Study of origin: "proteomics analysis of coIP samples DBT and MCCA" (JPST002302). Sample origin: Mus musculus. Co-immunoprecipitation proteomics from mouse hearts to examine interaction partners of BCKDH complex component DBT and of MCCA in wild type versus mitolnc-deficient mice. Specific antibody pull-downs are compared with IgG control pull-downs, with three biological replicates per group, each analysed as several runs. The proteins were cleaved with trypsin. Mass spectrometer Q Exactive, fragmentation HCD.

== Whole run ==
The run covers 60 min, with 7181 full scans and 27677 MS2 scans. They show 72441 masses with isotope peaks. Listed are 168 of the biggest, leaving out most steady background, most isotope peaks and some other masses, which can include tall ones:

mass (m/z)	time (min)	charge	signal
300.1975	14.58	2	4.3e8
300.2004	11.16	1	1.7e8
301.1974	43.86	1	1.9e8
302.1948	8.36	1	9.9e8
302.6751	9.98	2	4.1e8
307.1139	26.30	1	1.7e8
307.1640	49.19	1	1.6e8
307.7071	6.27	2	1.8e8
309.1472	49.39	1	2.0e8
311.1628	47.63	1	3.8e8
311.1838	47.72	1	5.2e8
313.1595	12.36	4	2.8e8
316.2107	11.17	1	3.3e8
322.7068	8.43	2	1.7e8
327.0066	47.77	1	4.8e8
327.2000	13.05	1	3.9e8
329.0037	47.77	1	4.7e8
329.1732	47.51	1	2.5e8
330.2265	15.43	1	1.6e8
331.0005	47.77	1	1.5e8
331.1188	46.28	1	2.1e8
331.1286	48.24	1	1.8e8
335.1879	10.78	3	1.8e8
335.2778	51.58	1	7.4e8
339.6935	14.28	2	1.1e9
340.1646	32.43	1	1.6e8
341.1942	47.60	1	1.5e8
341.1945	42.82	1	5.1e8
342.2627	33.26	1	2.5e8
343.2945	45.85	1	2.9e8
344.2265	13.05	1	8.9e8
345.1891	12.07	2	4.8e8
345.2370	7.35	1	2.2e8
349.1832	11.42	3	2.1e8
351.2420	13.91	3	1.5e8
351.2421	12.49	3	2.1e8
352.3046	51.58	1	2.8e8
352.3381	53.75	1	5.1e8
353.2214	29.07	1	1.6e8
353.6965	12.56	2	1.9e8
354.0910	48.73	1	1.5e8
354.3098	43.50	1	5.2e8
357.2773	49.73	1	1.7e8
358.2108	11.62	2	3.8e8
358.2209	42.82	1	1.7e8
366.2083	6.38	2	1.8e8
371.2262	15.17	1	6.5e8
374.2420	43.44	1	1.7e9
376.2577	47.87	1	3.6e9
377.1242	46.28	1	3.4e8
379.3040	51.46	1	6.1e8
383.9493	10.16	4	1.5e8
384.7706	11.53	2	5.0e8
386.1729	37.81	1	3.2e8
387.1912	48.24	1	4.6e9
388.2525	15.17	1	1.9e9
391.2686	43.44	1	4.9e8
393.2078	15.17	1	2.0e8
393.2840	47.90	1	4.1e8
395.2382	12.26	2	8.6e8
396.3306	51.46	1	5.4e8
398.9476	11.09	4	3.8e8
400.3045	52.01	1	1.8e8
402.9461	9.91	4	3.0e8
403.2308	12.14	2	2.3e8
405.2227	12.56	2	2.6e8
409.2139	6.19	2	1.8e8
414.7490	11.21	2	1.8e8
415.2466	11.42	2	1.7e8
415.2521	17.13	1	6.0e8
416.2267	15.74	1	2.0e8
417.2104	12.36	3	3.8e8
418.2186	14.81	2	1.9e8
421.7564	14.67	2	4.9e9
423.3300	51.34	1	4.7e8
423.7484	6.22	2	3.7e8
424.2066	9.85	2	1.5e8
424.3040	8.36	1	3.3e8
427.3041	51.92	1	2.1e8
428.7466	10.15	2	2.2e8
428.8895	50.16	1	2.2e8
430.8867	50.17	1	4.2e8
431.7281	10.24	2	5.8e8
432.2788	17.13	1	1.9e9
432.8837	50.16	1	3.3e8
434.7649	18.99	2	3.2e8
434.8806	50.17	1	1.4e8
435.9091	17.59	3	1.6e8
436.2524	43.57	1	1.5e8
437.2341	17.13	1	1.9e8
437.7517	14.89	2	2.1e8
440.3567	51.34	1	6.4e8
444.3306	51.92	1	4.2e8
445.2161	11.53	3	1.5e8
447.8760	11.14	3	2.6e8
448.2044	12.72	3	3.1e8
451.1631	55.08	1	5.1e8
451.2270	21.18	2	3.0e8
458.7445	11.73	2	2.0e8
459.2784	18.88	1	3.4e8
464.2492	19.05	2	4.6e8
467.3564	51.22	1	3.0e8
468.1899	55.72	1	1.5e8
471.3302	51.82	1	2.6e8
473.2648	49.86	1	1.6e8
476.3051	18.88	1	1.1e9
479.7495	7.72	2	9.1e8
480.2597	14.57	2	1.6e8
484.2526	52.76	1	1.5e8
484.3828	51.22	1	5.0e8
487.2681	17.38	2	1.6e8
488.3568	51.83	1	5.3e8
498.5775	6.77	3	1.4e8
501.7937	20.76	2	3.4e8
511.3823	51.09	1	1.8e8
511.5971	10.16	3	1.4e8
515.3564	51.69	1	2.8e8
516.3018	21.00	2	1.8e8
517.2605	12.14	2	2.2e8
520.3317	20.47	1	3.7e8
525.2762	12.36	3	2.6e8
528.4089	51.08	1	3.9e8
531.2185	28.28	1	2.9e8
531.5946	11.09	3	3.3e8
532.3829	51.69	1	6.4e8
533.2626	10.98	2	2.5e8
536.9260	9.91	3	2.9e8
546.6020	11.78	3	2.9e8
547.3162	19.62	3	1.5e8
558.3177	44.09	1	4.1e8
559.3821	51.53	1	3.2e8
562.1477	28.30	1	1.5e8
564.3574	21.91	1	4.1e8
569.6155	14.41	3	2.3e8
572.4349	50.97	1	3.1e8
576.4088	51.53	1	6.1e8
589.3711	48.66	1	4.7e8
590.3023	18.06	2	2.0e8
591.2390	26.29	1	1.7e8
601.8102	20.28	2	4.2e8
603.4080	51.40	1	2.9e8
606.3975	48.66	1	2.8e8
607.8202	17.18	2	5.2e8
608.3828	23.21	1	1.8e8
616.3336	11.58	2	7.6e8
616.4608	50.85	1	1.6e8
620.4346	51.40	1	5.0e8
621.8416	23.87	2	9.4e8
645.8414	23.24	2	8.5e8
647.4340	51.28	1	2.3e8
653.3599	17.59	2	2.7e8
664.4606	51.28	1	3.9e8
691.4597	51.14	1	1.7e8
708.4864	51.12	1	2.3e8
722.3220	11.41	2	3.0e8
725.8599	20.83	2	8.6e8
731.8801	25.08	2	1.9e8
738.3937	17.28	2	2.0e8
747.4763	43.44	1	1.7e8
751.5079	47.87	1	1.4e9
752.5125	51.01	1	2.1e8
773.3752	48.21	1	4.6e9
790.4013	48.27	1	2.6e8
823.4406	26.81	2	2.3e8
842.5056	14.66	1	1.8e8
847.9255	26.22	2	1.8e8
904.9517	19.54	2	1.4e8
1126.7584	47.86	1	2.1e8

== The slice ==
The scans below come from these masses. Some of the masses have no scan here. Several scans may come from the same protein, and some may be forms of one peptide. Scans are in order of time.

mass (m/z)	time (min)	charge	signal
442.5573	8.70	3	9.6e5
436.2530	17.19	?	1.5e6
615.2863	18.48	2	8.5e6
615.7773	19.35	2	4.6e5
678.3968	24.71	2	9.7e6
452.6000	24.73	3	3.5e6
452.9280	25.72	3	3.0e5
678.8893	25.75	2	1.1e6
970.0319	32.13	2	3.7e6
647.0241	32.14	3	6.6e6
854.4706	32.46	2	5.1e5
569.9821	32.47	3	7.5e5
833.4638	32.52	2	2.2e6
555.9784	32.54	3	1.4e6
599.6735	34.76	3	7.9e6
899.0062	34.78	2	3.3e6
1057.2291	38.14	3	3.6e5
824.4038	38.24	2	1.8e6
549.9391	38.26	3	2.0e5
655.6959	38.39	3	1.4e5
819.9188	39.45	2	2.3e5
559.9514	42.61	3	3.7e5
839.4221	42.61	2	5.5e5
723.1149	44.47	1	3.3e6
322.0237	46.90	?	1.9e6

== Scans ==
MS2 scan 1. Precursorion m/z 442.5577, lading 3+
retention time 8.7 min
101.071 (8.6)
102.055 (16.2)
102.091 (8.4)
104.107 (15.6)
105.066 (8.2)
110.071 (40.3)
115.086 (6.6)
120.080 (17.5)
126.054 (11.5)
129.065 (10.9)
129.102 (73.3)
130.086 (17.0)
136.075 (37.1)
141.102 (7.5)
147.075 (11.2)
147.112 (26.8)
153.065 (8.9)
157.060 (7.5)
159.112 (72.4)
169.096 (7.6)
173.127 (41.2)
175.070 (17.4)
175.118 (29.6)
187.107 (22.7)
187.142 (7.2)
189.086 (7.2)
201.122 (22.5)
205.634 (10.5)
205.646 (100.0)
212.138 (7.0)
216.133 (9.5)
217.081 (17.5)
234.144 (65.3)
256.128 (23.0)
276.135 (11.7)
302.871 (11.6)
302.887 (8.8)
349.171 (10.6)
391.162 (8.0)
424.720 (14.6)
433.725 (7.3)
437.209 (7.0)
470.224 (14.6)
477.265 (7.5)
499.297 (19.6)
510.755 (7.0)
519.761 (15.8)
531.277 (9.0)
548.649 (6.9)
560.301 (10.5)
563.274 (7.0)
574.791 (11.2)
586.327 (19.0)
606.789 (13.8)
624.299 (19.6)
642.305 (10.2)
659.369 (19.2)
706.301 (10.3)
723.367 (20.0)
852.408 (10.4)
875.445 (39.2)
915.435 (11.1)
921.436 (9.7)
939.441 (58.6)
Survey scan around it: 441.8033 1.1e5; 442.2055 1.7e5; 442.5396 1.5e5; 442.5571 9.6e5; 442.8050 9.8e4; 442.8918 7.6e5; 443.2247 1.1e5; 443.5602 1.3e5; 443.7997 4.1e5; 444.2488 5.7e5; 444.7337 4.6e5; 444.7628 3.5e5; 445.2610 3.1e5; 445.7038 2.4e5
Peak labels: 147.112 (y1 +K), 234.144 (y2 +S), 349.171 (y3 +D), 477.265 (y4 +K), 624.299 (y5 +M(+15.99)), 723.367 (y6 +V), 852.408 (y7 +E), 939.441 (y8 +S), 470.224 (y8^2+), 519.761 (y9^2+ +V), 563.274 (y10^2+ +S), 606.789 (y11^2+ +S), 201.122 (b2 +IS), 129.102 (y1-H2O), 130.086 (y1-NH3), 216.133 (y2-H2O), 560.301 (y5-CH4SO), 659.369 (y6-CH4SO), 875.445 (y8-CH4SO), 921.436 (y8-H2O), 510.755 (y9-H2O^2+), 531.277 (y10-CH4SO^2+), 574.791 (y11-CH4SO^2+), 173.127 (a2), 391.162 (int M(+15.99)KD), 102.055 (immonium E)
Peptide: ISSVSEVM(+15.99)KDSK
Est. probability: 99%
Protein: MICOS complex subunit Mic60 (Immt, Q8CAQ8)

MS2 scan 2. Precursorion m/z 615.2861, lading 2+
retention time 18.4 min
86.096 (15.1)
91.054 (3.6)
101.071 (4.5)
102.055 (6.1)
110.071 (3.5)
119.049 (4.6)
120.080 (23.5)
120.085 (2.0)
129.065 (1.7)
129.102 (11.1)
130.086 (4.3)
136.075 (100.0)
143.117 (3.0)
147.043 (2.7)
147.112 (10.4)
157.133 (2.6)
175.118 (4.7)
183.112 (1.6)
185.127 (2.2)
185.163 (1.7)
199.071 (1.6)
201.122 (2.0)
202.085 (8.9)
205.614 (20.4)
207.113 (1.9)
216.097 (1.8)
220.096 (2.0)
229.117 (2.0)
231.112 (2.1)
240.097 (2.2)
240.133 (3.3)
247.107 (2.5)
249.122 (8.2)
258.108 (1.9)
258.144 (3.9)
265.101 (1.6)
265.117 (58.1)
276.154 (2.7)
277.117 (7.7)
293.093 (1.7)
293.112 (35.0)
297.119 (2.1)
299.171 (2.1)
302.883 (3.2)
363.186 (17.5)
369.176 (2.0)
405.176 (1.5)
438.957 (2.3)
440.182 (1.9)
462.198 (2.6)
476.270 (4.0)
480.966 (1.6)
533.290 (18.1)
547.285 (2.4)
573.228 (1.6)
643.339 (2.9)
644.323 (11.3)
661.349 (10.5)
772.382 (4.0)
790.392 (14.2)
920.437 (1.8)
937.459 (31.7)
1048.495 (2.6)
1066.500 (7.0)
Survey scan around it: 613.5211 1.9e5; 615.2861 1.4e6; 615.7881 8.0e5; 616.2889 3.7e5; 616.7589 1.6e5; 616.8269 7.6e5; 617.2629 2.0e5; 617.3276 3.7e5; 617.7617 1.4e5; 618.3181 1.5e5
Peak labels: 147.112 (y1 +K), 276.154 (y2 +E), 363.186 (y3 +S), 476.270 (y4 +L), 533.290 (y5 +G), 661.349 (y6 +Q), 790.392 (y7 +E), 937.459 (y8 +F), 1066.500 (y9 +E), 293.112 (b2 +YE), 440.182 (b3 +F), 129.102 (y1-H2O), 130.086 (y1-NH3), 258.144 (y2-H2O), 643.339 (y6-H2O), 644.323 (y6-NH3), 772.382 (y7-H2O), 920.437 (y8-NH3), 1048.495 (y9-H2O), 265.117 (a2), 183.112 (int LS-H2O), 201.122 (int LS), 240.097 (int EQ-H2O), 249.122 (int EF-CO), 258.108 (int EQ), 277.117 (int EF), 299.171 (int QGL), 405.176 (int FEQ), 462.198 (int FEQG), 86.096 (immonium L/I), 101.071 (immonium Q), 102.055 (immonium E), 120.080 (immonium F), 136.075 (immonium Y)
Peptide: YEFEQGLSEK
Est. probability: 99%
Protein: MICOS complex subunit Mic60 (Immt, Q8CAQ8)

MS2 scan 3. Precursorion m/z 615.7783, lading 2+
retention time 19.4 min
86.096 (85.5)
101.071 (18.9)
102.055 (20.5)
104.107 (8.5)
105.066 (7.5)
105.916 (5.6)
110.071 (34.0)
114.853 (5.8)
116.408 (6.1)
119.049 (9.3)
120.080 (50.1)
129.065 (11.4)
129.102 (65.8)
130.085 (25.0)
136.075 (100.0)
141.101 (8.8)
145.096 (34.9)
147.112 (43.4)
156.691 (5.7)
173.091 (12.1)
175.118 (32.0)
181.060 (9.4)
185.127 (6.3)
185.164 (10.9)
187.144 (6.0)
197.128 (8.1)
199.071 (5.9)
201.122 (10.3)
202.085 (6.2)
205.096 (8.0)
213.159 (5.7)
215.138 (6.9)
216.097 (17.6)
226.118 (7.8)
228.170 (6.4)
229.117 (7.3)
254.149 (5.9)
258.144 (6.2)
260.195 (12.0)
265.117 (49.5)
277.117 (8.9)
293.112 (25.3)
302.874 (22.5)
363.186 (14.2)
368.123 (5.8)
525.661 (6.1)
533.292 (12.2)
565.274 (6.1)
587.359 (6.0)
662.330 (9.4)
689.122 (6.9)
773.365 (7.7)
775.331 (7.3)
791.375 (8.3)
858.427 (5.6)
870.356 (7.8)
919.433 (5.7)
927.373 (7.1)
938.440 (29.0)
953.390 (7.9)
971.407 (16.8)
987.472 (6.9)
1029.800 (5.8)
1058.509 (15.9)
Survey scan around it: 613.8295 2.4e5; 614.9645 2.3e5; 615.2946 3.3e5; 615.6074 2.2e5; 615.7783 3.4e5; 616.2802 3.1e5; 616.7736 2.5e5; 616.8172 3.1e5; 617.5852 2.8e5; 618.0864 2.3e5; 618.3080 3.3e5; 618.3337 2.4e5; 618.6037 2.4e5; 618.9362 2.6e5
Against scan 2, the neutral mass is about 0.98 Da heavier. Recurring here: scan 2's b2, y1, y3 and y5. Shifted by that mass: that scan's y6 to 662.330, y7 to 791.375, y8 to 938.440.
Peak labels: 147.112 (y1 +K), 363.186 (y3 +SE), 533.292 (y5 +GL), 662.330 (y6 +Q(+0.98)), 791.375 (y7 +E), 938.440 (y8 +F), 293.112 (b2 +YE), 129.102 (y1-H2O), 130.085 (y1-NH3), 258.144 (y2-H2O), 773.365 (y7-H2O), 265.117 (a2), 201.122 (int LS), 277.117 (int EF), 86.096 (immonium L/I), 102.055 (immonium E), 120.080 (immonium F), 136.075 (immonium Y)
Peptide: YEFEQ(+0.98)GLSEK
Est. probability: 99%
Protein: MICOS complex subunit Mic60 (Immt, Q8CAQ8)

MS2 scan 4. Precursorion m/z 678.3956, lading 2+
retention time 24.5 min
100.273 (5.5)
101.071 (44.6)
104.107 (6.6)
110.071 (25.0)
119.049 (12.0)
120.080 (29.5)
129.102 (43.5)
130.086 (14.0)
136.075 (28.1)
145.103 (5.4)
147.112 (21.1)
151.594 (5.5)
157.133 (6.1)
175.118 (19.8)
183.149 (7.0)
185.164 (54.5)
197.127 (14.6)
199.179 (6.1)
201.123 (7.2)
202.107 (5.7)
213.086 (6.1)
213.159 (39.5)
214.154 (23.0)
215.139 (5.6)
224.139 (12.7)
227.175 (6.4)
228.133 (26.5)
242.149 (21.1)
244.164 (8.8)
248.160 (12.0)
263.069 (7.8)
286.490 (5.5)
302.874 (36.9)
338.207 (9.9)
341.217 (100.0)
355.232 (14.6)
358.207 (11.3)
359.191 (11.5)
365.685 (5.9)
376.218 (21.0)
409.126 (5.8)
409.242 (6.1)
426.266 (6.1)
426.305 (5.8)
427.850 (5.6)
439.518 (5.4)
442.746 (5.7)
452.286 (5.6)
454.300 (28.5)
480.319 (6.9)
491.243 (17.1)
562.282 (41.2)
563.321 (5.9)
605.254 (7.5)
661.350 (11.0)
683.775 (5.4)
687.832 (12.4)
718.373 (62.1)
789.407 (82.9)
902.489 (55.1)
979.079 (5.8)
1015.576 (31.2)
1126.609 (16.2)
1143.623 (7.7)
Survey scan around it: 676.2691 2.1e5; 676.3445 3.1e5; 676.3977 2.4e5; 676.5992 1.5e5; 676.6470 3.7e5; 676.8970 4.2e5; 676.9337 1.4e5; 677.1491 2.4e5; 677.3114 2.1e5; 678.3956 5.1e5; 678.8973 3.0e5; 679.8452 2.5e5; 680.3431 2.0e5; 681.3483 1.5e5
Peak labels: 147.112 (y1 +K), 248.160 (y2 +T), 376.218 (y3 +Q), 491.243 (y4 +D), 562.282 (y5 +A), 661.350 (y6 +V), 718.373 (y7 +G), 789.407 (y8 +A), 902.489 (y9 +L), 1015.576 (y10 +L), 1143.623 (y11 +Q), 213.159 (b2 +IV), 341.217 (b3 +Q), 454.300 (b4 +L), 129.102 (y1-H2O), 130.086 (y1-NH3), 358.207 (y3-H2O), 359.191 (y3-NH3), 442.746 (y9-H2O^2+), 1126.609 (y11-NH3), 563.321 (y11-H2O^2+), 185.164 (a2), 426.305 (a4), 199.179 (int LL-CO), 214.154 (int QL-CO), 227.175 (int LL), 228.133 (int VQ), 242.149 (int QL), 355.232 (int QLL), 426.266 (int QLLA), 101.071 (immonium Q)
Peptide: IVQLLAGVADQTK
Est. probability: 99%
Protein: Electrogenic aspartate/glutamate antiporter SLC25A12, mitochondrial (Slc25a12, Q8BH59)

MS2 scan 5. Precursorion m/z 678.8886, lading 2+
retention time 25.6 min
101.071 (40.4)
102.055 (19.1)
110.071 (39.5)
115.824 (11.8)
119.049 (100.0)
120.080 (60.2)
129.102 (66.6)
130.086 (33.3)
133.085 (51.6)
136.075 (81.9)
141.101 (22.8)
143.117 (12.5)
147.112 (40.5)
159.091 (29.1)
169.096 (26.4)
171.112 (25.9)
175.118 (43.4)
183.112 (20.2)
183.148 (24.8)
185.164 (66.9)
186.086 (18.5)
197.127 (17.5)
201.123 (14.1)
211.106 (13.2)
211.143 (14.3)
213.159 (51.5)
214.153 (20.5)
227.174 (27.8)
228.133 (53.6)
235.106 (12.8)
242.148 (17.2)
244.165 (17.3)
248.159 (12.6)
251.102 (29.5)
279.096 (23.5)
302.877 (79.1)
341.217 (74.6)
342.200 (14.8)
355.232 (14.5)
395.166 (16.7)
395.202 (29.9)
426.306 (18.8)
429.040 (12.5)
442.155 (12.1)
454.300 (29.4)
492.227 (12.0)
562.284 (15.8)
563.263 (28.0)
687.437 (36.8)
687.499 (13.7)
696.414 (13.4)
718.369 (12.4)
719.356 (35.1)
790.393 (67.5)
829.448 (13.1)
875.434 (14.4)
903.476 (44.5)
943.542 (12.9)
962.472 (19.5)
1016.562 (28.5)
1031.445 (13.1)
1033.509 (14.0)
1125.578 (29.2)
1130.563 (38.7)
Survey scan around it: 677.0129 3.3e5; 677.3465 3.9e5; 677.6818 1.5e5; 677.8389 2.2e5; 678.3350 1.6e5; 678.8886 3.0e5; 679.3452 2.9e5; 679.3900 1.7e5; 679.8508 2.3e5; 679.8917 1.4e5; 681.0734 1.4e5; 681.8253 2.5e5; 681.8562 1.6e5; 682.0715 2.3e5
Compared with scan 4, the neutral mass is about 0.99 Da heavier. The peaks in common include that scan's b2, b3, b4, y1 and y2. Moved by the same mass: scan 4's y4 to 492.227, y5 to 563.263, y7 to 719.356, y8 to 790.393, y9 to 903.476.
Peak labels: 147.112 (y1 +K), 248.159 (y2 +T), 492.227 (y4 +DQ(+0.98)), 563.263 (y5 +A), 719.356 (y7 +GV), 790.393 (y8 +A), 903.476 (y9 +L), 1016.562 (y10 +L), 213.159 (b2 +IV), 341.217 (b3 +Q), 454.300 (b4 +L), 129.102 (y1-H2O), 130.086 (y1-NH3), 185.164 (a2), 426.306 (a4), 228.133 (int AGV), 242.148 (int LAG), 355.232 (int QLL), 101.071 (immonium Q)
Peptide: IVQLLAGVADQ(+0.98)TK
Est. probability: 98%
Protein: Electrogenic aspartate/glutamate antiporter SLC25A12, mitochondrial (Slc25a12, Q8BH59)

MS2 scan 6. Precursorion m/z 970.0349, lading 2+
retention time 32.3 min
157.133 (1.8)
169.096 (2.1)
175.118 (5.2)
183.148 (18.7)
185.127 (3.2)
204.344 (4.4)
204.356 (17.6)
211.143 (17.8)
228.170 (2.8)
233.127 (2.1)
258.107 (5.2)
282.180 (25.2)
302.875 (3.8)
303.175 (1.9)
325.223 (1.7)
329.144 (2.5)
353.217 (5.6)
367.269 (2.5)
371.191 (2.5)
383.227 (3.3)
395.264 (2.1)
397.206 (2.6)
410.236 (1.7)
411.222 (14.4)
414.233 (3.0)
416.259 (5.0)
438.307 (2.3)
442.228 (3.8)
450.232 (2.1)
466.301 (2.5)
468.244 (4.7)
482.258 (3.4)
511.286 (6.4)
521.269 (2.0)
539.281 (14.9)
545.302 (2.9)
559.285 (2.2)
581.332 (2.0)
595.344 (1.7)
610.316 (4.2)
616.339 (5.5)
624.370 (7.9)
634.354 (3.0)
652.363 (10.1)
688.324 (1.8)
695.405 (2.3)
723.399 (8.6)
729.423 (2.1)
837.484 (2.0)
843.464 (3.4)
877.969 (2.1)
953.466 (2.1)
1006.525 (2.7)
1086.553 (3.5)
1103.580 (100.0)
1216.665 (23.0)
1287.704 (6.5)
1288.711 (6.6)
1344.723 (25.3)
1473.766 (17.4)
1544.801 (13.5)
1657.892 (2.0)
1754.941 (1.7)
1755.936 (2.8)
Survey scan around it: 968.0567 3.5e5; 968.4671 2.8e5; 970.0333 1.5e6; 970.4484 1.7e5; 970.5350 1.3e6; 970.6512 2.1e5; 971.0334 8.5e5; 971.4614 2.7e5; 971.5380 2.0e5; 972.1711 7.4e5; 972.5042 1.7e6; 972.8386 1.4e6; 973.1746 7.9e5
Peak labels: 175.118 (y1 +R), 303.175 (y2 +Q), 416.259 (y3 +L), 545.302 (y4 +E), 616.339 (y5 +A), 729.423 (y6 +L), 843.464 (y7 +N), 1006.525 (y8 +Y), 1103.580 (y9 +P), 1216.665 (y10 +L), 1287.704 (y11 +A), 1344.723 (y12 +G), 1473.766 (y13 +E), 1544.801 (y14 +A), 1657.892 (y15 +L), 1754.941 (y16 +P), 877.969 (y16^2+), 185.127 (b2 +IA), 282.180 (b3 +P), 395.264 (b4 +L), 466.301 (b5 +A), 595.344 (b6 +E), 652.363 (b7 +G), 723.399 (b8 +A), 1086.553 (y9-NH3), 634.354 (b7-H2O), 157.133 (a2), 367.269 (a4), 438.307 (a5), 624.370 (a7), 695.405 (a8), 169.096 (int AP), 183.148 (int PL-CO), 211.143 (int PL), 258.107 (int AEG), 329.144 (int AEGA), 353.217 (int APLA), 371.191 (int ELQ), 411.222 (int PLAE), 442.228 (int AELQ), 468.244 (int PLAEG), 539.281 (int PLAEGA), 559.285 (int PYNLA), 688.324 (int PYNLAE), 1288.711 (y11 iso1), 1755.936 (y16 iso1)
Peptide: IAPLAEGALPYNLAELQR
Est. probability: 99%
Protein: Electrogenic aspartate/glutamate antiporter SLC25A12, mitochondrial (Slc25a12, Q8BH59)

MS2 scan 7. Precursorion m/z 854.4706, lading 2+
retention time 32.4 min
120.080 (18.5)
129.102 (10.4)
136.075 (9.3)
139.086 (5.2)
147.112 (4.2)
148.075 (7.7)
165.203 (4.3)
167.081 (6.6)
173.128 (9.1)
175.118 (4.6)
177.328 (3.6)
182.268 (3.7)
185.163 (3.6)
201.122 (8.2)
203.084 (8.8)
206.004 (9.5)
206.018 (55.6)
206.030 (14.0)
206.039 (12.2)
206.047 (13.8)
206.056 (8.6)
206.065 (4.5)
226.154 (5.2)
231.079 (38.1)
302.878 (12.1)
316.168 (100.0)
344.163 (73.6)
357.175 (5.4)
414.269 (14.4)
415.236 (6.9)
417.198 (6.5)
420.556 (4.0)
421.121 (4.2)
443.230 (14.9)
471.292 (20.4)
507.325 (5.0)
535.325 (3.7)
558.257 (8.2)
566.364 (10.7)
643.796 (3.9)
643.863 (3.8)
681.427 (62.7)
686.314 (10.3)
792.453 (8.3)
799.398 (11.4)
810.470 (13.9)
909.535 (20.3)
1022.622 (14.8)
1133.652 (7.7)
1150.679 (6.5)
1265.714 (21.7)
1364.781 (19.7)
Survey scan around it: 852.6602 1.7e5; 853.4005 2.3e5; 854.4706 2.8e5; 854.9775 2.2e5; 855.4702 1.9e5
Peak labels: 147.112 (y1 +K), 414.269 (y4 +PGI), 471.292 (y5 +G), 681.427 (y7 +PL), 810.470 (y8 +E), 909.535 (y9 +V), 1022.622 (y10 +L), 1150.679 (y11 +Q), 1265.714 (y12 +D), 1364.781 (y13 +V), 231.079 (b2 +(+42.01)-MG), 344.163 (b3 +L), 443.230 (b4 +V), 558.257 (b5 +D), 686.314 (b6 +Q), 799.398 (b7 +L), 129.102 (y1-H2O), 792.453 (y8-H2O), 1133.652 (y11-NH3), 203.084 (a2), 316.168 (a3), 415.236 (a4), 357.175 (int DQL), 535.325 (int PLGPGI)
Peptide: (+42.01)-MGLVDQLVEPLGPGIK
Est. probability: 90%
Protein: Trifunctional enzyme subunit alpha, mitochondrial (Hadha, Q8BMS1)

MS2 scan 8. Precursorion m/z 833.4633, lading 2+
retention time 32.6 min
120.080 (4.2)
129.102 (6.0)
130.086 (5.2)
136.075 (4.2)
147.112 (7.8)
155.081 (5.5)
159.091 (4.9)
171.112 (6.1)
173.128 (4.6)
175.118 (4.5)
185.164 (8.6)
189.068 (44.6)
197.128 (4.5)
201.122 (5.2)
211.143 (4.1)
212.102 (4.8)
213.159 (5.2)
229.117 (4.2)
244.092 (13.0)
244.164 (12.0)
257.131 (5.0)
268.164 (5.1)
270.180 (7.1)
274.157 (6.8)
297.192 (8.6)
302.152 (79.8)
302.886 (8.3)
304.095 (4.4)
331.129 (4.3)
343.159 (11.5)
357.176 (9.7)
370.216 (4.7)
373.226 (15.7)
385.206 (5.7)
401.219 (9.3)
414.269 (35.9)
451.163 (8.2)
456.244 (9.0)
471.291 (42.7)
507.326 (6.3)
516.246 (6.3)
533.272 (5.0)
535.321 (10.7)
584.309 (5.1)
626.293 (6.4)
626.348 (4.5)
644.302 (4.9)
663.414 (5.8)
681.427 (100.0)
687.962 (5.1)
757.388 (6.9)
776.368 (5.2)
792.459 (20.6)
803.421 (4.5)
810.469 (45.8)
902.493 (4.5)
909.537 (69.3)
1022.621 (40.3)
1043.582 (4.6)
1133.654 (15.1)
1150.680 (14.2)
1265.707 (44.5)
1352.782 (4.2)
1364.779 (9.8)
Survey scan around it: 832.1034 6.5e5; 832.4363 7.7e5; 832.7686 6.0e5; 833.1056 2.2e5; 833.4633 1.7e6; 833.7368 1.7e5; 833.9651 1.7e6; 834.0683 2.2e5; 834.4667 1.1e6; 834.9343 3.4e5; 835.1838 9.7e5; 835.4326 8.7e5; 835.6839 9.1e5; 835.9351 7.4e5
Relative to scan 7, the neutral mass is about 42.01 Da lighter. Shared peaks include that scan's y5, y7, y8, y9, y10, y11, y12 and y13. Moved by the same mass: scan 7's b2 to 189.068, b3 to 302.152, b4 to 401.219, b5 to 516.246, b6 to 644.302.
Peak labels: 147.112 (y1 +K), 414.269 (y4 +PGI), 471.291 (y5 +G), 681.427 (y7 +PL), 810.469 (y8 +E), 909.537 (y9 +V), 1022.621 (y10 +L), 1150.680 (y11 +Q), 1265.707 (y12 +D), 1364.779 (y13 +V), 189.068 (b2 +MG), 302.152 (b3 +L), 401.219 (b4 +V), 516.246 (b5 +D), 644.302 (b6 +Q), 757.388 (b7 +L), 129.102 (y1-H2O), 130.086 (y1-NH3), 792.459 (y8-H2O), 1133.654 (y11-NH3), 626.293 (b6-H2O), 274.157 (a3), 373.226 (a4), 155.081 (int GP), 171.112 (int GL), 185.164 (int LV-CO), 201.122 (int VE-CO), 211.143 (int PL), 212.102 (int GPG), 213.159 (int LV), 229.117 (int VE), 244.092 (int DQ), 268.164 (int PLG), 270.180 (int GLV), 343.159 (int VDQ), 357.176 (int DQL), 385.206 (int GLVD), 456.244 (int LVDQ), 535.321 (int PLGPGI)
Peptide: MGLVDQLVEPLGPGIK
Est. probability: 99%
Protein: Trifunctional enzyme subunit alpha, mitochondrial (Hadha, Q8BMS1)

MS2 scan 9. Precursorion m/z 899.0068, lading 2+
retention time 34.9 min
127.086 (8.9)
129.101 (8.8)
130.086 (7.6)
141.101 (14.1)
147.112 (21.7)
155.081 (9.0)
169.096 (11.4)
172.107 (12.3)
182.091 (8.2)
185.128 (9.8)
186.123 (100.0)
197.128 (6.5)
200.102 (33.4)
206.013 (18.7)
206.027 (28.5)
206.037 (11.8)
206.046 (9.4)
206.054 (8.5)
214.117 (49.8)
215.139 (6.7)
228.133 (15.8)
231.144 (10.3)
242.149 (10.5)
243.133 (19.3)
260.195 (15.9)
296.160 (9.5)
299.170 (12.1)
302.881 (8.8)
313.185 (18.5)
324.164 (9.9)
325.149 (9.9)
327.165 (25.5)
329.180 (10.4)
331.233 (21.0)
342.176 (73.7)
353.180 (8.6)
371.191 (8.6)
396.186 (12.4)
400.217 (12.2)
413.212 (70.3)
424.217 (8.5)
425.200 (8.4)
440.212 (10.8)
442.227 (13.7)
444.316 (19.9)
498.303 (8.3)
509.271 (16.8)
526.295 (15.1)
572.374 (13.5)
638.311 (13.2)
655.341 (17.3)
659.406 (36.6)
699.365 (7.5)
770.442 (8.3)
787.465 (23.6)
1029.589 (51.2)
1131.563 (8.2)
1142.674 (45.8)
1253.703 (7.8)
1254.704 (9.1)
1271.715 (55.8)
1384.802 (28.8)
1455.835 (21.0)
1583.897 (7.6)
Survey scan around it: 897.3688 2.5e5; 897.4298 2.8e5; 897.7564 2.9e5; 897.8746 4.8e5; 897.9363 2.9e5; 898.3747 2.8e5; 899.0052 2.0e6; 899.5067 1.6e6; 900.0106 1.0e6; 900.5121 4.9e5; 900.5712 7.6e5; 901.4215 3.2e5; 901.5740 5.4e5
Peak labels: 147.112 (y1 +K), 260.195 (y2 +L), 331.233 (y3 +A), 444.316 (y4 +L), 572.374 (y5 +Q), 659.406 (y6 +S), 787.465 (y7 +Q), 1029.589 (y9 +EL), 1142.674 (y10 +I), 1271.715 (y11 +E), 1384.802 (y12 +L), 1455.835 (y13 +A), 1583.897 (y14 +Q), 214.117 (b2 +NV), 342.176 (b3 +Q), 413.212 (b4 +A), 526.295 (b5 +L), 655.341 (b6 +E), 129.101 (y1-H2O), 130.086 (y1-NH3), 770.442 (y7-NH3), 1253.703 (y11-H2O), 324.164 (b3-H2O), 325.149 (b3-NH3), 396.186 (b4-NH3), 509.271 (b5-NH3), 638.311 (b6-NH3), 186.123 (a2), 498.303 (a5), 172.107 (int QA-CO), 185.128 (int AL), 200.102 (int QA), 215.139 (int LE-CO), 228.133 (int VQ), 242.149 (int LQ), 243.133 (int LE), 299.170 (int VQA), 313.185 (int QAL), 329.180 (int LQS), 353.180 (int ELQ-H2O), 371.191 (int ELQ), 400.217 (int SQLA), 442.227 (int QALE), 1254.704 (y11-H2O iso1)
Peptide: NVQALEIELQSQLALK
Est. probability: 99%
Protein: Keratin, type I cytoskeletal 10 (KRT10, P13645, Homo sapiens) (or a close relative), a common contaminant

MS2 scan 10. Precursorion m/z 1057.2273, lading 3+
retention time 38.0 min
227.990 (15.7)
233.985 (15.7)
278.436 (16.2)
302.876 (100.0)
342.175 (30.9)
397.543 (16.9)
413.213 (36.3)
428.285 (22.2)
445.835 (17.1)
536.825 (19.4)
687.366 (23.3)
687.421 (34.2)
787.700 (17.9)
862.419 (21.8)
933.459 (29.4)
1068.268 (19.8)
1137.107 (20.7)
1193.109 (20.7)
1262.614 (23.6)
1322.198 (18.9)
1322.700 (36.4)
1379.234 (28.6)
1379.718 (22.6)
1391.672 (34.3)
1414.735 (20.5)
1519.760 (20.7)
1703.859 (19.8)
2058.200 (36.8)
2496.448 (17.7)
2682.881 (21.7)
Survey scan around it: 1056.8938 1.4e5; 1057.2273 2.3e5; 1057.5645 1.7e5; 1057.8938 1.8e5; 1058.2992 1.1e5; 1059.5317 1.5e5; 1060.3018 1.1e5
Against scan 9, this peptide measures about 1372.66 Da heavier. The peaks in common include that scan's b3 and b4. Moved by the same mass: that scan's y1 to 1519.760 (y14 here), y3 to 1703.859 (y16 here).
Peak labels: 862.419 (y8), 933.459 (y9 +A), 1262.614 (y12 +SLE), 1391.672 (y13 +Q(+0.98)), 1519.760 (y14 +K), 1703.859 (y16 +AL), 1137.107 (y21^2+), 1322.700 (y24^2+ +EIE), 1379.234 (y25^2+ +L), 1414.735 (y26^2+ +A), 342.175 (b3 +NVQ), 413.213 (b4 +A), 1193.109 (y22-NH3^2+)
Peptide: NVQALEIELQSQLALKQ(+0.98)SLEASLAETEGR
Est. probability: 85%
Alternative assignments: anything else (prob. 15%)
Protein: Keratin, type I cytoskeletal 10 (KRT10, P13645, Homo sapiens) (or a close relative), a common contaminant

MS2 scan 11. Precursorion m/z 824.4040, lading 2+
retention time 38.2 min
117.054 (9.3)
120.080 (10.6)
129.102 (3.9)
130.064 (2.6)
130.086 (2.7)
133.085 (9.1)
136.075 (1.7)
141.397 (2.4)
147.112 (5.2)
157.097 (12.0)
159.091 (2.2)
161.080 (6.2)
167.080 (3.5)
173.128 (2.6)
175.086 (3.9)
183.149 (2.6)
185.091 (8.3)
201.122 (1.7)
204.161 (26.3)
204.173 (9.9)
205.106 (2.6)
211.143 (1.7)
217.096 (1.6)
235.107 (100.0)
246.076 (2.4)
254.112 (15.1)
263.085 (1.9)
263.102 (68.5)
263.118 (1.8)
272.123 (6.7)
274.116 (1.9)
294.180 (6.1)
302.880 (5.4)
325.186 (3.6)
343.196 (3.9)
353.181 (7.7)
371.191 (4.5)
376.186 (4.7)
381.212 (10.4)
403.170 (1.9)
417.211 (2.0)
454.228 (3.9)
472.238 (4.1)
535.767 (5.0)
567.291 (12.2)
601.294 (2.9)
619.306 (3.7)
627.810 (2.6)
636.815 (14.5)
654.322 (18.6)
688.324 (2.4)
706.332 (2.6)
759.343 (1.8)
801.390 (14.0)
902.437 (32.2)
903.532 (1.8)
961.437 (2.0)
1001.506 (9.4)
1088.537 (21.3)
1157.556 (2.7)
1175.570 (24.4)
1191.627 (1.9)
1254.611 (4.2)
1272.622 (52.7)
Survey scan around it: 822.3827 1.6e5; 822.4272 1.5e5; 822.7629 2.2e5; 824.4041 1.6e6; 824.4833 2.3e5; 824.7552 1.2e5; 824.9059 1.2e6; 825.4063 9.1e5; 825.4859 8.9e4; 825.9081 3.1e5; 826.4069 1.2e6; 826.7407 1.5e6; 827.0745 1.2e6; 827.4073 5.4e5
Peak labels: 147.112 (y1 +K), 294.180 (y2 +F), 381.212 (y3 +S), 567.291 (y4 +W), 654.322 (y5 +S), 801.390 (y6 +F), 902.437 (y7 +T), 1001.506 (y8 +V), 1088.537 (y9 +S), 1175.570 (y10 +S), 1272.622 (y11 +P), 636.815 (y11^2+), 263.102 (b2 +DF), 376.186 (b3 +L), 129.102 (y1-H2O), 130.086 (y1-NH3), 535.767 (y9-H2O^2+), 1157.556 (y10-H2O), 1254.611 (y11-H2O), 627.810 (y11-H2O^2+), 235.107 (a2), 157.097 (int PS-CO), 167.080 (int PS-H2O), 173.128 (int VT-CO), 183.149 (int LP-CO), 185.091 (int PS), 201.122 (int VT), 211.143 (int LP), 254.112 (int PSS-H2O), 272.123 (int PSS), 274.116 (int SW), 371.191 (int PSSV), 472.238 (int PSSVT), 619.306 (int PSSVTF), 120.080 (immonium F), 159.091 (immonium W)
Peptide: DFLPSSVTFSWSFK
Est. probability: 99%

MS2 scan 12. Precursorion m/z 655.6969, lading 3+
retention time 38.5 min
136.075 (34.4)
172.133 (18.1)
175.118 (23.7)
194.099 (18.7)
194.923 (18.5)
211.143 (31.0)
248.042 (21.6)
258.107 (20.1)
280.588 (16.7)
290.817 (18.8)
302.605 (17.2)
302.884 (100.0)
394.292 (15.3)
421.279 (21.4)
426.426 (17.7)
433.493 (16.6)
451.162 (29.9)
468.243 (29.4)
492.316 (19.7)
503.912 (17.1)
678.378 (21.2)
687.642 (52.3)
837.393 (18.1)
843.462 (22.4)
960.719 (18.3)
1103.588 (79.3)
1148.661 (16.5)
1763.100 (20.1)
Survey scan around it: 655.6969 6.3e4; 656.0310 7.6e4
Peak labels: 175.118 (y1 +R), 843.462 (y7), 211.143 (b2 +(+26.02)-IA), 421.279 (b4 +PL), 492.316 (b5 +A), 678.378 (b7 +EG), 258.107 (int AEG), 468.243 (int PLAEG), 136.075 (immonium Y)
Peptide: (+26.02)-IAPLAEGALPYNLAELQR
Est. probability: 40%
Alternative assignments: anything else (prob. 60%)
Protein: Electrogenic aspartate/glutamate antiporter SLC25A12, mitochondrial (Slc25a12, Q8BH59), if the peptide is right

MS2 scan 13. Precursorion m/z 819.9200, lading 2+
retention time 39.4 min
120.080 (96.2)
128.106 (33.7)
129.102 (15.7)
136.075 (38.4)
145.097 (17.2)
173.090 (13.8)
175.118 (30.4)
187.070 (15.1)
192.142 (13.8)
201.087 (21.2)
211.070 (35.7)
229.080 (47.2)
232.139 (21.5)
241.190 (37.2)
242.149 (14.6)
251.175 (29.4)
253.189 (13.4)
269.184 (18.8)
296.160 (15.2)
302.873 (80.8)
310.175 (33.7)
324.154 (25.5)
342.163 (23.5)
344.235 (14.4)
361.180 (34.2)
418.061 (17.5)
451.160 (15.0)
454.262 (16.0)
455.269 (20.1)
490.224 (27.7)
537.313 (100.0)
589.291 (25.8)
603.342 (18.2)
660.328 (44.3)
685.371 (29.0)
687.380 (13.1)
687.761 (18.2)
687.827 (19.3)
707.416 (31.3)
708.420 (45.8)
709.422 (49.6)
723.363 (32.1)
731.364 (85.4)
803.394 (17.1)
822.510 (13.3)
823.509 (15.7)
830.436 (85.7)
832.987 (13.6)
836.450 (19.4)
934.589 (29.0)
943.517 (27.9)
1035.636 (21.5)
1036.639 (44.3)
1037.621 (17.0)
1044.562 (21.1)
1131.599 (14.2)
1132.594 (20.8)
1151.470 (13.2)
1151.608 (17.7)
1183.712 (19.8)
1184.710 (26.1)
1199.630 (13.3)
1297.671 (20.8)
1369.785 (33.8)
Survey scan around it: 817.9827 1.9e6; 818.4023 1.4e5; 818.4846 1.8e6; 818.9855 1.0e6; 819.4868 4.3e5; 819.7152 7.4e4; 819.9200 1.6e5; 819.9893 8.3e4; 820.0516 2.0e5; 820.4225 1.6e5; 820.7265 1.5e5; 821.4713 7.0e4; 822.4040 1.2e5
Peak labels: 310.175 (y2 +YK), 723.363 (y6), 836.450 (y7 +I), 1297.671 (y11), 229.080 (b2 +(+26.02)-DS), 342.163 (b3 +I), 803.394 (b7), 129.102 (y1-H2O), 1132.594 (y10-H2O), 211.070 (b2-H2O), 324.154 (b3-H2O), 201.087 (a2), 120.080 (immonium F), 136.075 (immonium Y)
Peptide: (+26.02)-DSIFSNLIGQLDYK
Est. probability: 35%
Alternative assignments: anything else (prob. 65%)
Protein: Trifunctional enzyme subunit alpha, mitochondrial (Hadha, Q8BMS1), if the peptide is right

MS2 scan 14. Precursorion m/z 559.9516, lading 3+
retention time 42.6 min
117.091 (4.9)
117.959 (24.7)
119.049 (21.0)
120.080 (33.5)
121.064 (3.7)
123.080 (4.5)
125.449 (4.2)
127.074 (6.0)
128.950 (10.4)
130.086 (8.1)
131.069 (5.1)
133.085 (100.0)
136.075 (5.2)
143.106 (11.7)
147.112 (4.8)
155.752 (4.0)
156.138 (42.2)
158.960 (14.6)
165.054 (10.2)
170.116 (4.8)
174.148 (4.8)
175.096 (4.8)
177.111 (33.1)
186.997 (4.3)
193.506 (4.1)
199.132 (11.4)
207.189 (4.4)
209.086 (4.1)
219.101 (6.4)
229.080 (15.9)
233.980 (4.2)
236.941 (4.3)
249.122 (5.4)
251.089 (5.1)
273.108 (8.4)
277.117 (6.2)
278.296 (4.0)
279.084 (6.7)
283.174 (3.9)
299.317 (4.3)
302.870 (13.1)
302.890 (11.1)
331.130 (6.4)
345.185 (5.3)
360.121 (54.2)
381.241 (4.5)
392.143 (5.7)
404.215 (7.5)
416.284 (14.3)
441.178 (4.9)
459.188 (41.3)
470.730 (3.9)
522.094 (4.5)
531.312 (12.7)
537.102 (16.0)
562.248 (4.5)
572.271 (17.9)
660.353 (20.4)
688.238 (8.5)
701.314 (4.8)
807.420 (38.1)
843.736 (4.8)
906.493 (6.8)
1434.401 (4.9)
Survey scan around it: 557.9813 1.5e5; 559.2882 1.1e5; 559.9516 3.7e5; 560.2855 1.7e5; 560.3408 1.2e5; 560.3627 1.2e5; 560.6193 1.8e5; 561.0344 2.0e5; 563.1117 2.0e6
Peak labels: 147.112 (y1 +K), 416.284 (y4 +LGV), 531.312 (y5 +D), 660.353 (y6 +E), 807.420 (y7 +F), 404.215 (y7^2+), 906.493 (y8 +V), 229.080 (b2 +(+42.01)-AD), 360.121 (b3 +M), 459.188 (b4 +V), 572.271 (b5 +I), 701.314 (b6 +E), 130.086 (y1-NH3), 441.178 (b4-H2O), 392.143 (int FED), 120.080 (immonium F)
Peptide: (+42.01)-ADMVIEAVFEDLGVK
Est. probability: 90%
Protein: Trifunctional enzyme subunit alpha, mitochondrial (Hadha, Q8BMS1)

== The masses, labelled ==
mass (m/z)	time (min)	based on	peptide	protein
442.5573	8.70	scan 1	ISSVSEVM(+15.99)KDSK	Immt
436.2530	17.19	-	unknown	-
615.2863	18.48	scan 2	YEFEQGLSEK	Immt
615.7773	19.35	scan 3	YEFEQ(+0.98)GLSEK	Immt
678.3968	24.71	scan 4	IVQLLAGVADQTK	Slc25a12
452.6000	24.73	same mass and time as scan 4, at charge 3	IVQLLAGVADQTK	Slc25a12
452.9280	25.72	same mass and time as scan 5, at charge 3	IVQLLAGVADQ(+0.98)TK	Slc25a12
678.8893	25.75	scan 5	IVQLLAGVADQ(+0.98)TK	Slc25a12
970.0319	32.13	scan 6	IAPLAEGALPYNLAELQR	Slc25a12
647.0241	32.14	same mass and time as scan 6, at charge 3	IAPLAEGALPYNLAELQR	Slc25a12
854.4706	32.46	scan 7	(+42.01)-MGLVDQLVEPLGPGIK	Hadha
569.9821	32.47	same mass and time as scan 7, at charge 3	(+42.01)-MGLVDQLVEPLGPGIK	Hadha
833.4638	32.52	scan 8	MGLVDQLVEPLGPGIK	Hadha
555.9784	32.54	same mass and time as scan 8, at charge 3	MGLVDQLVEPLGPGIK	Hadha
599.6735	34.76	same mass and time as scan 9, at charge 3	NVQALEIELQSQLALK	KRT10 of Homo sapiens (or a close relative), a contaminant
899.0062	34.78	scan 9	NVQALEIELQSQLALK	KRT10 of Homo sapiens (or a close relative), a contaminant
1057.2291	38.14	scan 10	NVQALEIELQSQLALKQ(+0.98)SLEASLAETEGR	KRT10 of Homo sapiens (or a close relative), a contaminant
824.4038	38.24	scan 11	DFLPSSVTFSWSFK	-
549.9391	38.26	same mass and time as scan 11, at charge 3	DFLPSSVTFSWSFK	-
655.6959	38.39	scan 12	(+26.02)-IAPLAEGALPYNLAELQR (only a guess)	Slc25a12, if the peptide is right
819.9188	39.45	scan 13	(+26.02)-DSIFSNLIGQLDYK (only a guess)	Hadha, if the peptide is right
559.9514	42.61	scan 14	(+42.01)-ADMVIEAVFEDLGVK	Hadha
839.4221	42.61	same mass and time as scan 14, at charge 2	(+42.01)-ADMVIEAVFEDLGVK	Hadha
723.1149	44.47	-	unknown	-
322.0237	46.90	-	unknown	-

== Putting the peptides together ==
- Scans 1, 2 and 3: 2 peptides of MICOS complex subunit Mic60 (Immt, Q8CAQ8). These scans cover residues 111-122 and 506-515 of its 757 residues.
- Scans 4, 5 and 6: 2 peptides of Electrogenic aspartate/glutamate antiporter SLC25A12, mitochondrial (Slc25a12, Q8BH59). These scans cover residues 56-68 and 292-309 of its 677 residues. Scan 12 may belong here too.
- Scans 7, 8 and 14: 2 peptides of Trifunctional enzyme subunit alpha, mitochondrial (Hadha, Q8BMS1). These scans cover residues 215-230 and 441-455 of its 763 residues. Scan 13 may belong here too.
- Scans 9 and 10: 2 peptides of Keratin, type I cytoskeletal 10 (KRT10, P13645, Homo sapiens), a common contaminant. These scans cover residues 371-399 of its 584 residues.